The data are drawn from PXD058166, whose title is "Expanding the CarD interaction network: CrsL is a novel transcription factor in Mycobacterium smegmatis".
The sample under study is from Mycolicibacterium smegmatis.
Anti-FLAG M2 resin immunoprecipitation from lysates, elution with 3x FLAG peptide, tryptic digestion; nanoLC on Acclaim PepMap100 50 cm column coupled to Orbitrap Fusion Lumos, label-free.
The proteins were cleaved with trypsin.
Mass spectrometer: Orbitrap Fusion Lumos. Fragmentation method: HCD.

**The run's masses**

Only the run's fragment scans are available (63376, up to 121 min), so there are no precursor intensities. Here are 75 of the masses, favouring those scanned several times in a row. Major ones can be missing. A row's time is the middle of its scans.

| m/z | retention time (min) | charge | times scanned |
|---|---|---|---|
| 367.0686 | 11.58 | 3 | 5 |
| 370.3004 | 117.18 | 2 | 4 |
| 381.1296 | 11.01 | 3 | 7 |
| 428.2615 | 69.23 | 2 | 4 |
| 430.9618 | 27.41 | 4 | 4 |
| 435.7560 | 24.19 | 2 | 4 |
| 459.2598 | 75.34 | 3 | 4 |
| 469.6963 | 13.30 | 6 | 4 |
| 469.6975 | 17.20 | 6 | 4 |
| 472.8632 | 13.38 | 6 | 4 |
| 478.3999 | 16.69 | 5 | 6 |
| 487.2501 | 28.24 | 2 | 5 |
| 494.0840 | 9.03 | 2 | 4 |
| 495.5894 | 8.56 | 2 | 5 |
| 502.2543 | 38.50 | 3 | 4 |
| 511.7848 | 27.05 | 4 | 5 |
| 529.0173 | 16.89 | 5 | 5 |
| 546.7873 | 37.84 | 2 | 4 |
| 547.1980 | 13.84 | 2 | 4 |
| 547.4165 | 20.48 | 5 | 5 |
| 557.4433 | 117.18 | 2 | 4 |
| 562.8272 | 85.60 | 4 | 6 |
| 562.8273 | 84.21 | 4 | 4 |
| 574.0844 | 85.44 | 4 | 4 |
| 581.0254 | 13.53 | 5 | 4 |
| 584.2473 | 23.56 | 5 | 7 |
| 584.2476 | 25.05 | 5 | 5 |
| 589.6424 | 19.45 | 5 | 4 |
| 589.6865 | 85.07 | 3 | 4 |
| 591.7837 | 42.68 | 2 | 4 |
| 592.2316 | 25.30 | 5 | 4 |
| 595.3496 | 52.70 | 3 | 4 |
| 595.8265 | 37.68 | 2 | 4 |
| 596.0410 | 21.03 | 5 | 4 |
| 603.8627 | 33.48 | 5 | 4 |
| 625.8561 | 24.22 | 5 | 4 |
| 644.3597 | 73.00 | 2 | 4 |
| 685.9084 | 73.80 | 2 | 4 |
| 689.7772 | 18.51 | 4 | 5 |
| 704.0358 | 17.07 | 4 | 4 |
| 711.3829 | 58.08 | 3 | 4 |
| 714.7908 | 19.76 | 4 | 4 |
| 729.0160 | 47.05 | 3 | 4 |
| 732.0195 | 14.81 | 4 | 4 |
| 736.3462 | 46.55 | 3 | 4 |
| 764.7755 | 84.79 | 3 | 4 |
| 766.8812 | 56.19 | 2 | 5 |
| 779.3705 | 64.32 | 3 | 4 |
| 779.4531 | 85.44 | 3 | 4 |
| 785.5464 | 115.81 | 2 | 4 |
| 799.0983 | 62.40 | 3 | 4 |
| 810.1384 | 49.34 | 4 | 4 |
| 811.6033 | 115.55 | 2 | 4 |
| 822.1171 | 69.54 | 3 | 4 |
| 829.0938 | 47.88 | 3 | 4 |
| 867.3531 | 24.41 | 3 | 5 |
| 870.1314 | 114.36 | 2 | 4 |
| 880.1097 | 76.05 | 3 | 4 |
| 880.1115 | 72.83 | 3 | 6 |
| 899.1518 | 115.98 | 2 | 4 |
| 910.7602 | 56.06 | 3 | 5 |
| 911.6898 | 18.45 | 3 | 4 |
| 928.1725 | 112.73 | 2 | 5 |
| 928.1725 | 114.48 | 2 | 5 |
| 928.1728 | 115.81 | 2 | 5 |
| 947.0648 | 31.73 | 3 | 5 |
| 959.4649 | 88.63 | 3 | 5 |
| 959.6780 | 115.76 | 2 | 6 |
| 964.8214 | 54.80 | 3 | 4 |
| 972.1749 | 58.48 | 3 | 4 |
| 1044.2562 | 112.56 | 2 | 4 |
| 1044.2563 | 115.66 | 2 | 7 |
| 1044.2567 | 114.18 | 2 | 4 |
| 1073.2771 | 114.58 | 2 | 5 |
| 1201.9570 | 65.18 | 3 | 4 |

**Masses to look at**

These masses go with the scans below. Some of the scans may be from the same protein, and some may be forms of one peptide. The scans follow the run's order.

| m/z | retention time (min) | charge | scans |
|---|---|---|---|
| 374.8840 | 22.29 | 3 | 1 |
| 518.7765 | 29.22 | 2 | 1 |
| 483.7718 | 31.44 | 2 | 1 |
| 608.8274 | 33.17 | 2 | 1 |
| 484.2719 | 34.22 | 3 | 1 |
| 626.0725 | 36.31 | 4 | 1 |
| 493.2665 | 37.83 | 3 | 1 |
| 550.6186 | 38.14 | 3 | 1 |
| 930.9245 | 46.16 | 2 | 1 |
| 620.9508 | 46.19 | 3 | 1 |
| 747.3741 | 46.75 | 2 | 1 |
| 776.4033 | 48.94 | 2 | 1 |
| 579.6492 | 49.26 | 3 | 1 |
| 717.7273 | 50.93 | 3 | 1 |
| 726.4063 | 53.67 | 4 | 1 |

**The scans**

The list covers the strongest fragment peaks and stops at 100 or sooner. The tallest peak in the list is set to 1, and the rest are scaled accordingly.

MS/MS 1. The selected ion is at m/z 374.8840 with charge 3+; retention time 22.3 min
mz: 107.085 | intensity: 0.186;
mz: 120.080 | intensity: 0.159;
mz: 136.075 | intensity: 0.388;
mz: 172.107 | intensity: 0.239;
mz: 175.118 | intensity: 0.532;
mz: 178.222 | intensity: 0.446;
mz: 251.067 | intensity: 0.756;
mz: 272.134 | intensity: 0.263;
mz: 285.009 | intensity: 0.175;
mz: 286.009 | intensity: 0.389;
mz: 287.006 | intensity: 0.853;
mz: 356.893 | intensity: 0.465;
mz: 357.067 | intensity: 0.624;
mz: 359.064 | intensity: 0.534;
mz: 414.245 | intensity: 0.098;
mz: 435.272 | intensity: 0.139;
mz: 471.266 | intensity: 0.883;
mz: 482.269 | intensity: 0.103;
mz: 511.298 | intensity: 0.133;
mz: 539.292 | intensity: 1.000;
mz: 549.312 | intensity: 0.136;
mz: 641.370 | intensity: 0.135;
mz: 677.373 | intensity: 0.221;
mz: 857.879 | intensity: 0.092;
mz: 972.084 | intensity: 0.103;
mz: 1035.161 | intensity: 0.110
Hits:
- RDPLGIGAPAR (prob. 99%)
From: Dienelactone hydrolase (MSMEI_2383, I7G6M0)
Assignments:
172.107	y3++
175.118	y1+
272.134	b2+
414.245	y4+
471.266	y5+
482.269	b4+
511.298	a5+
539.292	b5+
641.370	y7+

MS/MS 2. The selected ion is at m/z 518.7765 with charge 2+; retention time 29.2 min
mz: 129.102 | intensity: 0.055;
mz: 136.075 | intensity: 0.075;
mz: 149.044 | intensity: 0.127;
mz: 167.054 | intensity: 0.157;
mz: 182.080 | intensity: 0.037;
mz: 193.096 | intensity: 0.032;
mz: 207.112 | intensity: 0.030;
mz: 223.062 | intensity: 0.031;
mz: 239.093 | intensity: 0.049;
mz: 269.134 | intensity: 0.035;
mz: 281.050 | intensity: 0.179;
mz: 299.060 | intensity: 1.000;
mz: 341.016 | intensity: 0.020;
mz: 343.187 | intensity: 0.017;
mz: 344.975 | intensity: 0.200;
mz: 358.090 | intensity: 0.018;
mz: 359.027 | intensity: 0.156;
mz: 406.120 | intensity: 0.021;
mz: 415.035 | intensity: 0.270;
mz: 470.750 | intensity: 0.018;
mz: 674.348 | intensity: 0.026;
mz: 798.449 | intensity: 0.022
Hits:
- YAKPAGPLGY (prob. 90%)
From: Conserved membrane protein (MSMEI_0029, I7FVD9)
Assignments:
136.075	Y immonium
182.080	y1+
207.112	a2+
343.187	b7++
674.348	y7+
798.449	b8+

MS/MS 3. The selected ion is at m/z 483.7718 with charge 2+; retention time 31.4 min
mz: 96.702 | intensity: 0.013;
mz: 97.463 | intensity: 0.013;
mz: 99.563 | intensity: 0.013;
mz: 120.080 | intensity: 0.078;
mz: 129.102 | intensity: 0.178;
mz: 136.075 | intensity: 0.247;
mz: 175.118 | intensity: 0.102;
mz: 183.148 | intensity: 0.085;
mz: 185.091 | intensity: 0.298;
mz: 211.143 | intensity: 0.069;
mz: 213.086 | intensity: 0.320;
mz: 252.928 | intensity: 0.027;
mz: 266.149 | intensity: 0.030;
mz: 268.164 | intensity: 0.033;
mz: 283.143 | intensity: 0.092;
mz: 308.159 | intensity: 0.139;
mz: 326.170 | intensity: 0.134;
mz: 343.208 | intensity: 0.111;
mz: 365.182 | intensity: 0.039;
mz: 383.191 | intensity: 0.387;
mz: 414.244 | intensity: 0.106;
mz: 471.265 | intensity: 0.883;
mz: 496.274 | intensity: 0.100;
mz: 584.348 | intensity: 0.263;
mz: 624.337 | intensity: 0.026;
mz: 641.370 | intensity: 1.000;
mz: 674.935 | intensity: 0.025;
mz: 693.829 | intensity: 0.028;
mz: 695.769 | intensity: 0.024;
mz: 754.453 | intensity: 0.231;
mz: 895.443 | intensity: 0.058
Compared with scan 1, this peptide measures about 156.10 Da lighter. Shared peaks include that scan's y1+, y4+, y5+ and y7+. Moved by the same mass: that scan's b4+ to 326.170 (b3+ here), b5+ to 383.191 (b4+ here).
Hits:
- DPLGIGAPAR (prob. 99%)
From: Dienelactone hydrolase (MSMEI_2383, I7G6M0)
Assignments:
175.118	y1+
183.148	internal PL-CO
185.091	a2+
211.143	internal PL
213.086	b2+
268.164	internal PLG
308.159	b3-H2O+
326.170	b3+
343.208	y3+
365.182	b4-H2O+
383.191	b4+
414.244	y4+
471.265	y5+
496.274	b5+
584.348	y6+
624.337	b7+
641.370	y7+
754.453	y8+

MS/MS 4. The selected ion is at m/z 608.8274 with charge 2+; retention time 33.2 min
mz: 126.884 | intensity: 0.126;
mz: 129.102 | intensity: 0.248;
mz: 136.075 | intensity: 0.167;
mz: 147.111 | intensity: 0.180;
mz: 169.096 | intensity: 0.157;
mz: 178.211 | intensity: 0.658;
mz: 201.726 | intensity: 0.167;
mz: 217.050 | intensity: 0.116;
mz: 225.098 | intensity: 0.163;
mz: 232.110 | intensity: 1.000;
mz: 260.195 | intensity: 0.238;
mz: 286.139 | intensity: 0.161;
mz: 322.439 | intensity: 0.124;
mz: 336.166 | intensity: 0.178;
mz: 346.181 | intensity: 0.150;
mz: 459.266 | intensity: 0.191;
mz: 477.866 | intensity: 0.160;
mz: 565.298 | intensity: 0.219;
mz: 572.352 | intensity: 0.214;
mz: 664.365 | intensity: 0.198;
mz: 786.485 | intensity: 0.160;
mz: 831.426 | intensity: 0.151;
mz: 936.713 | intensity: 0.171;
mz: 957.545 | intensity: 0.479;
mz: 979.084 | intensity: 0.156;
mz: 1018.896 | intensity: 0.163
Hits:
- C(cam)VGNTLLLNGR (prob. 99%)
From: Conserved membrane protein (MSMEI_0029, I7FVD9)
Assignments:
232.110	a2+
346.181	y3+
459.266	y4+
572.352	y5+
786.485	y7+
957.545	y9+

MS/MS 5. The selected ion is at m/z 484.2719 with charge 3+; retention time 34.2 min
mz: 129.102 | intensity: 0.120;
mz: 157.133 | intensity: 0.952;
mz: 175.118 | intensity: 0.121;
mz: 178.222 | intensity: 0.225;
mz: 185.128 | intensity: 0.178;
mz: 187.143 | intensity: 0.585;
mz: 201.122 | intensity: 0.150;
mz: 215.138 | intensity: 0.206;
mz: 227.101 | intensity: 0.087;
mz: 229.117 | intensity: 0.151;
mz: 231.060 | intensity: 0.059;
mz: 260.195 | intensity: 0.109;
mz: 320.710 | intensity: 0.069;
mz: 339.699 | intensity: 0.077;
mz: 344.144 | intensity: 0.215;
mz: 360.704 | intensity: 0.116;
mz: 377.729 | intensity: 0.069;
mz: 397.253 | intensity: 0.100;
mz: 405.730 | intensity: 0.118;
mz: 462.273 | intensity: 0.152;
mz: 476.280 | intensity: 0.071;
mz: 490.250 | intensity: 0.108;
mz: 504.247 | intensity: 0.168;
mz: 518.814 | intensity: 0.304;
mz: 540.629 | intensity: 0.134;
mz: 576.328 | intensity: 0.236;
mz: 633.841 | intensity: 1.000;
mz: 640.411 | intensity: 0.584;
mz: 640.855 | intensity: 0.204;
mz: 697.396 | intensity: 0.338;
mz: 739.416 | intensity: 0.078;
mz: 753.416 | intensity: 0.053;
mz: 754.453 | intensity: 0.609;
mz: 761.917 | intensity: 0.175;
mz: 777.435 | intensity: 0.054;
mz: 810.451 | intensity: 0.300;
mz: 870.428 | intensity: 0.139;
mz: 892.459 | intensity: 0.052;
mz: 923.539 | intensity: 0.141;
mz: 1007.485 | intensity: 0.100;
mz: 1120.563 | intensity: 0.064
Hits:
- ALDDILAARDHLK (prob. 99%)
From: Dienelactone hydrolase (MSMEI_2383, I7G6M0)
Assignments:
129.102	y1-H2O+
157.133	a2+
185.128	b2+
201.122	internal LD-CO
229.117	internal LD
231.060	internal DD
260.195	y2+
344.144	internal LDD
397.253	y3+
405.730	y7++
462.273	y8++
518.814	y9++
576.328	y10++
633.841	y11++
739.416	y6+
810.451	y7+
923.539	y8+

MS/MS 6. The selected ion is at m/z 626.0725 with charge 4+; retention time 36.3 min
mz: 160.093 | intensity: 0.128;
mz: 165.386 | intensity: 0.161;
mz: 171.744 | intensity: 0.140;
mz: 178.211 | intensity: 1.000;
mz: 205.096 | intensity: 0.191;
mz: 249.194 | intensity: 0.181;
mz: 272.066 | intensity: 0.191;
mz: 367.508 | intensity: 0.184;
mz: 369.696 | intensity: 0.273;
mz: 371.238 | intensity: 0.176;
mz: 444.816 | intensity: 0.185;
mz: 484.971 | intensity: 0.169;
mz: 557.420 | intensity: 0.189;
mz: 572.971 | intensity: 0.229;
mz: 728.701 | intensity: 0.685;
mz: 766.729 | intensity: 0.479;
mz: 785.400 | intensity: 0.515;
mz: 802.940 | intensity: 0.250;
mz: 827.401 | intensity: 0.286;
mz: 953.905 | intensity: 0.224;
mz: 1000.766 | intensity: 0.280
Hits:
- FGLGYTEEPKAEVTLAGHTEPVR (prob. 85%)
From: Conserved membrane protein (MSMEI_0029, I7FVD9)
Assignments:
205.096	b2+
369.696	y6++
371.238	y3+
728.701	y20+++
785.400	y22+++
802.940	y15++

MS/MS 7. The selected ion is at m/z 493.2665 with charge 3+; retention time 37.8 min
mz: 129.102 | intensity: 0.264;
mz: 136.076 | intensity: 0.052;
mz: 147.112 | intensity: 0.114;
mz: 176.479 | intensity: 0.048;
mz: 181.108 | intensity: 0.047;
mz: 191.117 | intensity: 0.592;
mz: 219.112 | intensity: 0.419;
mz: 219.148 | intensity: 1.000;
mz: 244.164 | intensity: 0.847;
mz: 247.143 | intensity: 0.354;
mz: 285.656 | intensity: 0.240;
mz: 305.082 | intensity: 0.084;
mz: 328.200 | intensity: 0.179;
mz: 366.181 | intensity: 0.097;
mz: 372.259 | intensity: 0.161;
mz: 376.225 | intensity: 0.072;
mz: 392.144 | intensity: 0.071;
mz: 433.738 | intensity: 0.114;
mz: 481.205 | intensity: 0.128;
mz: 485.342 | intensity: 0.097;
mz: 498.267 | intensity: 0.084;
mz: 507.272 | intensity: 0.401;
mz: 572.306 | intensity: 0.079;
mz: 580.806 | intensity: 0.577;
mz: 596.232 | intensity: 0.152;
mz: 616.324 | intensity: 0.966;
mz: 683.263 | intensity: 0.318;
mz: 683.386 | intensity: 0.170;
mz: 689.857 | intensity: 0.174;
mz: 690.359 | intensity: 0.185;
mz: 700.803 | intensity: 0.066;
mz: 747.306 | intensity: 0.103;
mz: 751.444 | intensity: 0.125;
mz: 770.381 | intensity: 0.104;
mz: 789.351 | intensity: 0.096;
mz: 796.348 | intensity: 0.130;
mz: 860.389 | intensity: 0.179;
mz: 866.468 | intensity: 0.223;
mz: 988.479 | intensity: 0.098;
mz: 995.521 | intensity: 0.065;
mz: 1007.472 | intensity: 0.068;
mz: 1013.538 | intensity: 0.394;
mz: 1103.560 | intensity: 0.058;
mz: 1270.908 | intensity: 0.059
Hits:
- VFAFFDEHLKPK (prob. 99%)
From: Dienelactone hydrolase (MSMEI_2383, I7G6M0)
Assignments:
129.102	y1-H2O+
147.112	y1+
191.117	internal FA-CO
219.112	internal FA
219.148	a2+
244.164	y2+
247.143	b2+
366.181	internal FAF
372.259	y3+
376.225	y6++
392.144	internal FDE
433.738	y7++
485.342	y4+
498.267	y8-H2O++
507.272	y8++
580.806	y9++
616.324	y10++
689.857	y11++
690.359	y11++ M+1
751.444	y6+
866.468	y7+
995.521	y8-H2O+
1013.538	y8+
Probably mixed in: C(cam)LKAPILSDSSC(cam)K, 3+, precursor 493.58. Ions: y4+ 481.205, y5+ 596.232, y6+ 683.263, b6+ 683.386, y7+ 796.348

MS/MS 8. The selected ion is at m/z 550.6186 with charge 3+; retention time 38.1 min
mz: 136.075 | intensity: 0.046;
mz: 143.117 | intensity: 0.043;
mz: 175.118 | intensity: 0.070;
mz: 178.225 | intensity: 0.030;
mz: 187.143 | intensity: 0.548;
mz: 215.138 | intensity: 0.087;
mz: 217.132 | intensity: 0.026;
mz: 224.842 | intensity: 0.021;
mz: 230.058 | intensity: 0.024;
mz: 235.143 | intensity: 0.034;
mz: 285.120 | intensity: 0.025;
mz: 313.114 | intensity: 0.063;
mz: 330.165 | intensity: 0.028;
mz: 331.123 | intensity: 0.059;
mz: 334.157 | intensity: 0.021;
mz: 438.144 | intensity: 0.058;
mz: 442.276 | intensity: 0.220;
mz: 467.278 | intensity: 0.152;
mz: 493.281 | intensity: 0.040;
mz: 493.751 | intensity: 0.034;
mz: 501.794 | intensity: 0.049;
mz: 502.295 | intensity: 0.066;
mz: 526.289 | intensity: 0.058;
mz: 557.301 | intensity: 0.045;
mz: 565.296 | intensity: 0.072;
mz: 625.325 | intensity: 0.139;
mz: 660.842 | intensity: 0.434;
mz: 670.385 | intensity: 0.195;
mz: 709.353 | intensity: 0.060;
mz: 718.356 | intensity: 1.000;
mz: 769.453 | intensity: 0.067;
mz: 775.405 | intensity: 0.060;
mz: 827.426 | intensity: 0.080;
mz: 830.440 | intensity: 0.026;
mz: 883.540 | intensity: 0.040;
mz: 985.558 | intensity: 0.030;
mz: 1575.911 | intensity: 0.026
Hits:
- TLDASC(cam)PIVASFGRR (prob. 90%)
From: Dienelactone hydrolase (MSMEI_2383, I7G6M0)
Assignments:
175.118	y1+
187.143	a2+
215.138	b2+
330.165	b3+
493.281	y9-NH3++
501.794	y9++
625.325	y11++
660.842	y12++
709.353	y13-H2O++
718.356	y13++
985.558	y9-NH3+

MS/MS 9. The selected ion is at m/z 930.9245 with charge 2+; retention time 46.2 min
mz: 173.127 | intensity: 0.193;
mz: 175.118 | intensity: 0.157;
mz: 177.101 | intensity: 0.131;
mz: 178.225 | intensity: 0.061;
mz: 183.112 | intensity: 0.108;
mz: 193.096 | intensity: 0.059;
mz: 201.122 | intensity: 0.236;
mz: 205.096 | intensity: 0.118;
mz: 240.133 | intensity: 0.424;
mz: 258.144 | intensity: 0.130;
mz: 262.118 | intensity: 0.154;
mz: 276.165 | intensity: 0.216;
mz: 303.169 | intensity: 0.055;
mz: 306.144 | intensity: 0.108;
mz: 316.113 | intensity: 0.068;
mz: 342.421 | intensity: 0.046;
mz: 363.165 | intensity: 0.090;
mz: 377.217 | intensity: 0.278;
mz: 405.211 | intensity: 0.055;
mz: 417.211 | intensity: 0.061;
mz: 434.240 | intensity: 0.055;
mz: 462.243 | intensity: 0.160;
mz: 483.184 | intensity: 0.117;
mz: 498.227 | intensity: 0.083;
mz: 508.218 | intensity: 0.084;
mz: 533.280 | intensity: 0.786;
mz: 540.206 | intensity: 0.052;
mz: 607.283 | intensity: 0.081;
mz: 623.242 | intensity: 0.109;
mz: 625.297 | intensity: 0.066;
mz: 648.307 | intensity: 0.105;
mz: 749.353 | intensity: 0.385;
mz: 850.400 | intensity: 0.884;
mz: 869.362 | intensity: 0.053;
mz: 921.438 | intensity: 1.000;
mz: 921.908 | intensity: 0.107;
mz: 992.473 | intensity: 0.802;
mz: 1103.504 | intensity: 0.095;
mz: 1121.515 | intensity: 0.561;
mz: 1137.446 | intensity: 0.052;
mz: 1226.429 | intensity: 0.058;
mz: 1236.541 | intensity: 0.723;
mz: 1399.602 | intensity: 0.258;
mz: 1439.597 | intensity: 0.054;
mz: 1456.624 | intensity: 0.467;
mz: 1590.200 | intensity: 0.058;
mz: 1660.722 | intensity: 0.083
Hits:
- VTGFGYDEAATTDAWTR (prob. 99%)
From: Dienelactone hydrolase (MSMEI_2383, I7G6M0)
Assignments:
173.127	a2+
175.118	y1+
177.101	internal GF-CO
183.112	b2-H2O+
201.122	b2+
205.096	internal GF
240.133	b3-H2O+
258.144	b3+
262.118	internal GFG
276.165	y2+
306.144	internal TGF
316.113	internal DEA
363.165	internal TGFG
377.217	a4+
405.211	b4+
462.243	y3+
483.184	internal FGYD
533.280	y4+
607.283	b6-H2O+
625.297	b6+
648.307	y5+
749.353	y6+
850.400	y7+
869.362	b8+
921.438	y8+
921.908	prec-H2O++
992.473	y9+
1103.504	y10-H2O+
1121.515	y10+
1236.541	y11+
1399.602	b14+
1439.597	y13-NH3+
1456.624	y13+
1660.722	y15+

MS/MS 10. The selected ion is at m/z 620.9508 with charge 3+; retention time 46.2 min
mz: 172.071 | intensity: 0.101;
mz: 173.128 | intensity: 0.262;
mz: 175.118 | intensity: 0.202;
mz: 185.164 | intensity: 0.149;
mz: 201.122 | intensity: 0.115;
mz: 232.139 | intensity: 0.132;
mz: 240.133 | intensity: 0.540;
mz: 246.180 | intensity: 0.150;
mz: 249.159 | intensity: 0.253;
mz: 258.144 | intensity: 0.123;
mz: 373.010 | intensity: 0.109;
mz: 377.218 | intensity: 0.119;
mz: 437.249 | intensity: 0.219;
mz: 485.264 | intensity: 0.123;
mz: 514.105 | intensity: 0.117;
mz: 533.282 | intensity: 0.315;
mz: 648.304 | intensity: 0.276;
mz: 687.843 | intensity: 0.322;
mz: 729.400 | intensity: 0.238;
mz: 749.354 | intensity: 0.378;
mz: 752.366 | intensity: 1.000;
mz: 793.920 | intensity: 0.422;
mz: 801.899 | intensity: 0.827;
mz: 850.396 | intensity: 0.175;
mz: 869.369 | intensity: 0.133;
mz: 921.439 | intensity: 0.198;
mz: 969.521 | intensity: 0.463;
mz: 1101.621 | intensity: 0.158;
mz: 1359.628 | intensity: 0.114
Same neutral mass as scan 9, at another charge and at about the same time. Recurring here: scan 9's b3+, b8+, y1+, y4+, y5+, y6+, y7+ and y8+.
Hits:
- VTGFGYDEAATTDAWTR (prob. 99%)
From: Dienelactone hydrolase (MSMEI_2383, I7G6M0)
Assignments:
173.128	a2+
175.118	y1+
201.122	b2+
240.133	b3-H2O+
258.144	b3+
533.282	y4+
648.304	y5+
749.354	y6+
850.396	y7+
869.369	b8+
921.439	y8+

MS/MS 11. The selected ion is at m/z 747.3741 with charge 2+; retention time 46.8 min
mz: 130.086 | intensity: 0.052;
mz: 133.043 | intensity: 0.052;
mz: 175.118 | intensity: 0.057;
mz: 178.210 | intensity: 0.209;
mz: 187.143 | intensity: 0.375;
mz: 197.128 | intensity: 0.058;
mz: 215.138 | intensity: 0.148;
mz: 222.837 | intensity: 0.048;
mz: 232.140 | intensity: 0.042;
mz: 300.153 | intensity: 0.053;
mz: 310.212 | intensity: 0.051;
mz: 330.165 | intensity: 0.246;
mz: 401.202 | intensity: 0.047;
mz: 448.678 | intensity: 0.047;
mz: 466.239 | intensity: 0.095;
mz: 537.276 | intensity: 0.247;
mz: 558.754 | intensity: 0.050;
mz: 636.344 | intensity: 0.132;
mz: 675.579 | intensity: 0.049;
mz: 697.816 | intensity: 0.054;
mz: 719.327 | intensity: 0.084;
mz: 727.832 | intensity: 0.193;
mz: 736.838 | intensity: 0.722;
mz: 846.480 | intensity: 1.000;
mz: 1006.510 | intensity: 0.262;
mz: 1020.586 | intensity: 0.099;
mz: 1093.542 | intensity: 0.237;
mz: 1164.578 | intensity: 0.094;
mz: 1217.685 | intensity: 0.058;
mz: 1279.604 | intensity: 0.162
Compared with scan 8, the neutral mass is about 156.10 Da lighter. Shared peaks include that scan's b2+, b3+ and y1+.
Hits:
- TLDASC(cam)PIVASFGR (prob. 99%)
From: Dienelactone hydrolase (MSMEI_2383, I7G6M0)
Assignments:
133.043	C(cam) immonium
175.118	y1+
187.143	a2+
197.128	b2-H2O+
215.138	b2+
232.140	y2+
300.153	internal LDA
310.212	internal PIV
330.165	b3+
401.202	b4+
466.239	y4+
537.276	y5+
636.344	y6+
846.480	y8+
1006.510	y9+
1093.542	y10+
1164.578	y11+
1279.604	y12+

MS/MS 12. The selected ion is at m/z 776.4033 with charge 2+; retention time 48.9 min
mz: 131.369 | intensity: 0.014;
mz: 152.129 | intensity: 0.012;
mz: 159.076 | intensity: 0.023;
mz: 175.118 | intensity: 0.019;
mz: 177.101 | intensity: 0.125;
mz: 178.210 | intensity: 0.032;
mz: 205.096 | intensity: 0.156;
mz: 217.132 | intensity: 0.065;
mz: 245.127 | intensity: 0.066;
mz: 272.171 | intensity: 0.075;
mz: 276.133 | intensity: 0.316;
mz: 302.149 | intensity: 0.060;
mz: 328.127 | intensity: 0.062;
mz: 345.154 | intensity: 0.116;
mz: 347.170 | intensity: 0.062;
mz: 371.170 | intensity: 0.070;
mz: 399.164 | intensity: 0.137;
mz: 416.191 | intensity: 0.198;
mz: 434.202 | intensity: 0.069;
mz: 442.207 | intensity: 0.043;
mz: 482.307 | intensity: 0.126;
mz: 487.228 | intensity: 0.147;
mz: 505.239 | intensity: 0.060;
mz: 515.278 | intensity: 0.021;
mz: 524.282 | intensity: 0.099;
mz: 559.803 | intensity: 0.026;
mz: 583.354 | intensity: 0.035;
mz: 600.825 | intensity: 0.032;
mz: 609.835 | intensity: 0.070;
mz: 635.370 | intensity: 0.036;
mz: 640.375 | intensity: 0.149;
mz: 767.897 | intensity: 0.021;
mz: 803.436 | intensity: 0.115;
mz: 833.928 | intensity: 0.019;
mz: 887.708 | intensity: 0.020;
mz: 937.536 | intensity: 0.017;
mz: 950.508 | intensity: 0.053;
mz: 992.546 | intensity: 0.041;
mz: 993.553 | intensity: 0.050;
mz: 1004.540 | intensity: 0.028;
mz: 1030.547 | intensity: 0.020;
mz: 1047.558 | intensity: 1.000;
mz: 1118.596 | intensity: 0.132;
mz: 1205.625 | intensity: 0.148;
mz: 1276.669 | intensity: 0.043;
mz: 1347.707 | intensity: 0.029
Hits:
- GFAASAPFYGTPLPR (prob. 99%)
From: Dienelactone hydrolase (MSMEI_2383, I7G6M0)
Assignments:
159.076	internal AS
175.118	y1+
177.101	a2+
205.096	b2+
217.132	internal PF-CO
245.127	internal PF
272.171	y2+
276.133	b3+
347.170	b4+
416.191	b5-H2O+
434.202	b5+
482.307	y4+
487.228	b6-H2O+
505.239	b6+
515.278	y9-H2O++
524.282	y9++
559.803	y10++
583.354	y5+
640.375	y6+
803.436	y7+
950.508	y8+
1047.558	y9+
1118.596	y10+
1205.625	y11+
1276.669	y12+
1347.707	y13+

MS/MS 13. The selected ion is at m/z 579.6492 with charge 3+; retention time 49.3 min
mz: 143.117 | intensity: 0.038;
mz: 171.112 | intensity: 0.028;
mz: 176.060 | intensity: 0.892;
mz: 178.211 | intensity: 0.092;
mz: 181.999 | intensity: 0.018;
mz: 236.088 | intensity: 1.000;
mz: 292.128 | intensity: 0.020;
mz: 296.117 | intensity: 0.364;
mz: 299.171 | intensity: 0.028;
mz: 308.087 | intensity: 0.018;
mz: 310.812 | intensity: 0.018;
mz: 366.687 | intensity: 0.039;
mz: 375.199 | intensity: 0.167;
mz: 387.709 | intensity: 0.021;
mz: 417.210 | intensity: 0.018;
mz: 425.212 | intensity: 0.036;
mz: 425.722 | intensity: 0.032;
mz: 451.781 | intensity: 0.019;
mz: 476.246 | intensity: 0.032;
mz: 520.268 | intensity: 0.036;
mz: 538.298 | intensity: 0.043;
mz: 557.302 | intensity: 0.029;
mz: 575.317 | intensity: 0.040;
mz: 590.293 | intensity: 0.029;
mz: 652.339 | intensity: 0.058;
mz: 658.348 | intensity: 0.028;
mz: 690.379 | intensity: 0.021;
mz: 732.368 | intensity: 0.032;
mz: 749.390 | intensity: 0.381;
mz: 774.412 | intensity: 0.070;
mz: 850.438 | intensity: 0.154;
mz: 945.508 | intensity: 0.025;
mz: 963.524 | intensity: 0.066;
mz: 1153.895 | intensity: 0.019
Hits:
- VAQAGYLAITPNLYSR (prob. 99%)
From: Dienelactone hydrolase (MSMEI_2383, I7G6M0)
Assignments:
143.117	a2+
171.112	b2+
292.128	internal AGY
299.171	b3+
366.687	y6-NH3++
375.199	y6++
417.210	y7-NH3++
425.212	y3+
425.722	y7++
538.298	y4+
590.293	b6+
652.339	y5+
732.368	y6-NH3+
749.390	y6+
774.412	b8+
850.438	y7+
945.508	y8-H2O+
963.524	y8+

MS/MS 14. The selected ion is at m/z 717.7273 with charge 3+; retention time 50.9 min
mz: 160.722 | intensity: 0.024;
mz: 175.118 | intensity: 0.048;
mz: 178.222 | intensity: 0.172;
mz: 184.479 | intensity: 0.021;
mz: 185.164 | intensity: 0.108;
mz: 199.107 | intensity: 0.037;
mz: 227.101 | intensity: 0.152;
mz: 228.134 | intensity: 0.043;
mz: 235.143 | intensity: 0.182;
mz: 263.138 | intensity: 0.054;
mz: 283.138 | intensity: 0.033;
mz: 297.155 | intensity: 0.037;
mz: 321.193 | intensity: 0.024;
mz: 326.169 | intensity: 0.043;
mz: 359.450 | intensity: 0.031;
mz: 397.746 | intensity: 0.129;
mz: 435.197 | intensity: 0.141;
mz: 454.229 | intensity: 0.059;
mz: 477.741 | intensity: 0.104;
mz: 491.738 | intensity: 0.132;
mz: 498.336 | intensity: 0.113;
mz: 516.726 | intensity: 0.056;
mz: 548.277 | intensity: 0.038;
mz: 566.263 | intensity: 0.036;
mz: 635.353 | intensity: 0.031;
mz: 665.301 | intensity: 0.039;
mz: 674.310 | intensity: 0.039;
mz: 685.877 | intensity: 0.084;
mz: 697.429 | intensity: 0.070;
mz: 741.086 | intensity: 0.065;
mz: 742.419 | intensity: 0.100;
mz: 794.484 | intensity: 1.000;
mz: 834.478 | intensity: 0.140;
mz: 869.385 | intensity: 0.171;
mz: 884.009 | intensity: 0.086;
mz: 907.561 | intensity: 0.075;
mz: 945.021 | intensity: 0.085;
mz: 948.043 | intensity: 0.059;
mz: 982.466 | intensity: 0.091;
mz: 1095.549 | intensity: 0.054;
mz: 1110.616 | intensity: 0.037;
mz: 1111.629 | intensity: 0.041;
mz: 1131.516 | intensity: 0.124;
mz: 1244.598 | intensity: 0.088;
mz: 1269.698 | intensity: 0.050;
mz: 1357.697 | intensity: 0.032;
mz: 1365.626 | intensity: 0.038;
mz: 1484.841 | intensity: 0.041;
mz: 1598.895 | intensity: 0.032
Hits:
- VYPSAGHSFANILPAQPLLR (prob. 90%)
From: Dienelactone hydrolase (MSMEI_2383, I7G6M0)
Assignments:
175.118	y1+
228.134	internal NI
235.143	a2+
263.138	b2+
297.155	internal PAQ
397.746	y7++
498.336	y4+
566.263	b11++
697.429	y6+
794.484	y7+
907.561	y8+
945.021	y18++
1131.516	b11+
1244.598	b12+
1357.697	b13+

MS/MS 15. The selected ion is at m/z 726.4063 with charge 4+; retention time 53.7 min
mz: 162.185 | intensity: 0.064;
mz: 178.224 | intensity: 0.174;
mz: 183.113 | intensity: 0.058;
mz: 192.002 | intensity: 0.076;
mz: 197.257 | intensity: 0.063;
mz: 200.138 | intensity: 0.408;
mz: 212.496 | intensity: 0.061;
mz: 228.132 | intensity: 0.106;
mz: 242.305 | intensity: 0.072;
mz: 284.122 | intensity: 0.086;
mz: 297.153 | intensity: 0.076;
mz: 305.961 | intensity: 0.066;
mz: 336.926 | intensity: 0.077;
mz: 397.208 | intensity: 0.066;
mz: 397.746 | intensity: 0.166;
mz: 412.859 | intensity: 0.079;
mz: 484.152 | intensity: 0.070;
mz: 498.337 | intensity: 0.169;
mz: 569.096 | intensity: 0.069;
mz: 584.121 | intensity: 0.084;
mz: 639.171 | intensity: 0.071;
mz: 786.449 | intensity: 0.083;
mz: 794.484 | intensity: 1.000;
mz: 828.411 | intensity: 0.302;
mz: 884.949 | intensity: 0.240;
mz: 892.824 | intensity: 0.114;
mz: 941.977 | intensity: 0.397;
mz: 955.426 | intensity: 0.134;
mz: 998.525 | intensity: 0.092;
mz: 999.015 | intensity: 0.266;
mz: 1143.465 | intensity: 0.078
Against scan 14, the neutral mass is about 751.44 Da heavier. Recurring here: that scan's y4+, y7+ and y7++. Moved by the same mass, divided by the ion's charge: that scan's b11++ to 941.977 (b18++ here).
Hits:
- NIPADIKVYPSAGHSFANILPAQPLLR (prob. 60%)
From: Dienelactone hydrolase (MSMEI_2383, I7G6M0), if the peptide is right
Assignments:
200.138	a2+
228.132	b2+
284.122	internal PAD
297.153	internal PAQ
397.208	internal IPAD
397.746	y7++
498.337	y4+
794.484	y7+
884.949	b17++
941.977	b18++

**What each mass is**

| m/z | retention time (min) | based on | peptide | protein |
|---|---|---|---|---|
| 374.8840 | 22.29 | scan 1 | RDPLGIGAPAR | Dienelactone hydrolase (I7G6M0) |
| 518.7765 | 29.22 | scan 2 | YAKPAGPLGY | Conserved membrane protein (I7FVD9) |
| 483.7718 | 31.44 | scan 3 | DPLGIGAPAR | Dienelactone hydrolase (I7G6M0) |
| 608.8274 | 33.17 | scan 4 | C(cam)VGNTLLLNGR | Conserved membrane protein (I7FVD9) |
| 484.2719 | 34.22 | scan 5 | ALDDILAARDHLK | Dienelactone hydrolase (I7G6M0) |
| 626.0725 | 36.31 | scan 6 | FGLGYTEEPKAEVTLAGHTEPVR | Conserved membrane protein (I7FVD9) |
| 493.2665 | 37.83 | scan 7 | VFAFFDEHLKPK | Dienelactone hydrolase (I7G6M0) |
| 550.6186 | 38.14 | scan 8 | TLDASC(cam)PIVASFGRR | Dienelactone hydrolase (I7G6M0) |
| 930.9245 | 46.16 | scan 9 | VTGFGYDEAATTDAWTR | Dienelactone hydrolase (I7G6M0) |
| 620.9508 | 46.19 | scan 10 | VTGFGYDEAATTDAWTR | Dienelactone hydrolase (I7G6M0) |
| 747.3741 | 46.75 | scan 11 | TLDASC(cam)PIVASFGR | Dienelactone hydrolase (I7G6M0) |
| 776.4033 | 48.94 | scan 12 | GFAASAPFYGTPLPR | Dienelactone hydrolase (I7G6M0) |
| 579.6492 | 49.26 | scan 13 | VAQAGYLAITPNLYSR | Dienelactone hydrolase (I7G6M0) |
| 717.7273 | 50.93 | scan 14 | VYPSAGHSFANILPAQPLLR | Dienelactone hydrolase (I7G6M0) |
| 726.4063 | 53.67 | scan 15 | NIPADIKVYPSAGHSFANILPAQPLLR (uncertain) | Dienelactone hydrolase (I7G6M0), if the peptide is right |

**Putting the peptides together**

- Scans 1, 3, 5, 7, 8, 9, 10, 11, 12, 13 and 14: 10 peptides of Dienelactone hydrolase (MSMEI_2383, I7G6M0). These scans cover residues 48-63, 84-96, 124-138, 143-167 and 183-231 of its 236 residues. Scan 15 may belong here too.
- Scans 2, 4 and 6: 3 peptides of Conserved membrane protein (MSMEI_0029, I7FVD9). These scans cover residues 183-193, 230-252 and 255-264 of its 264 residues.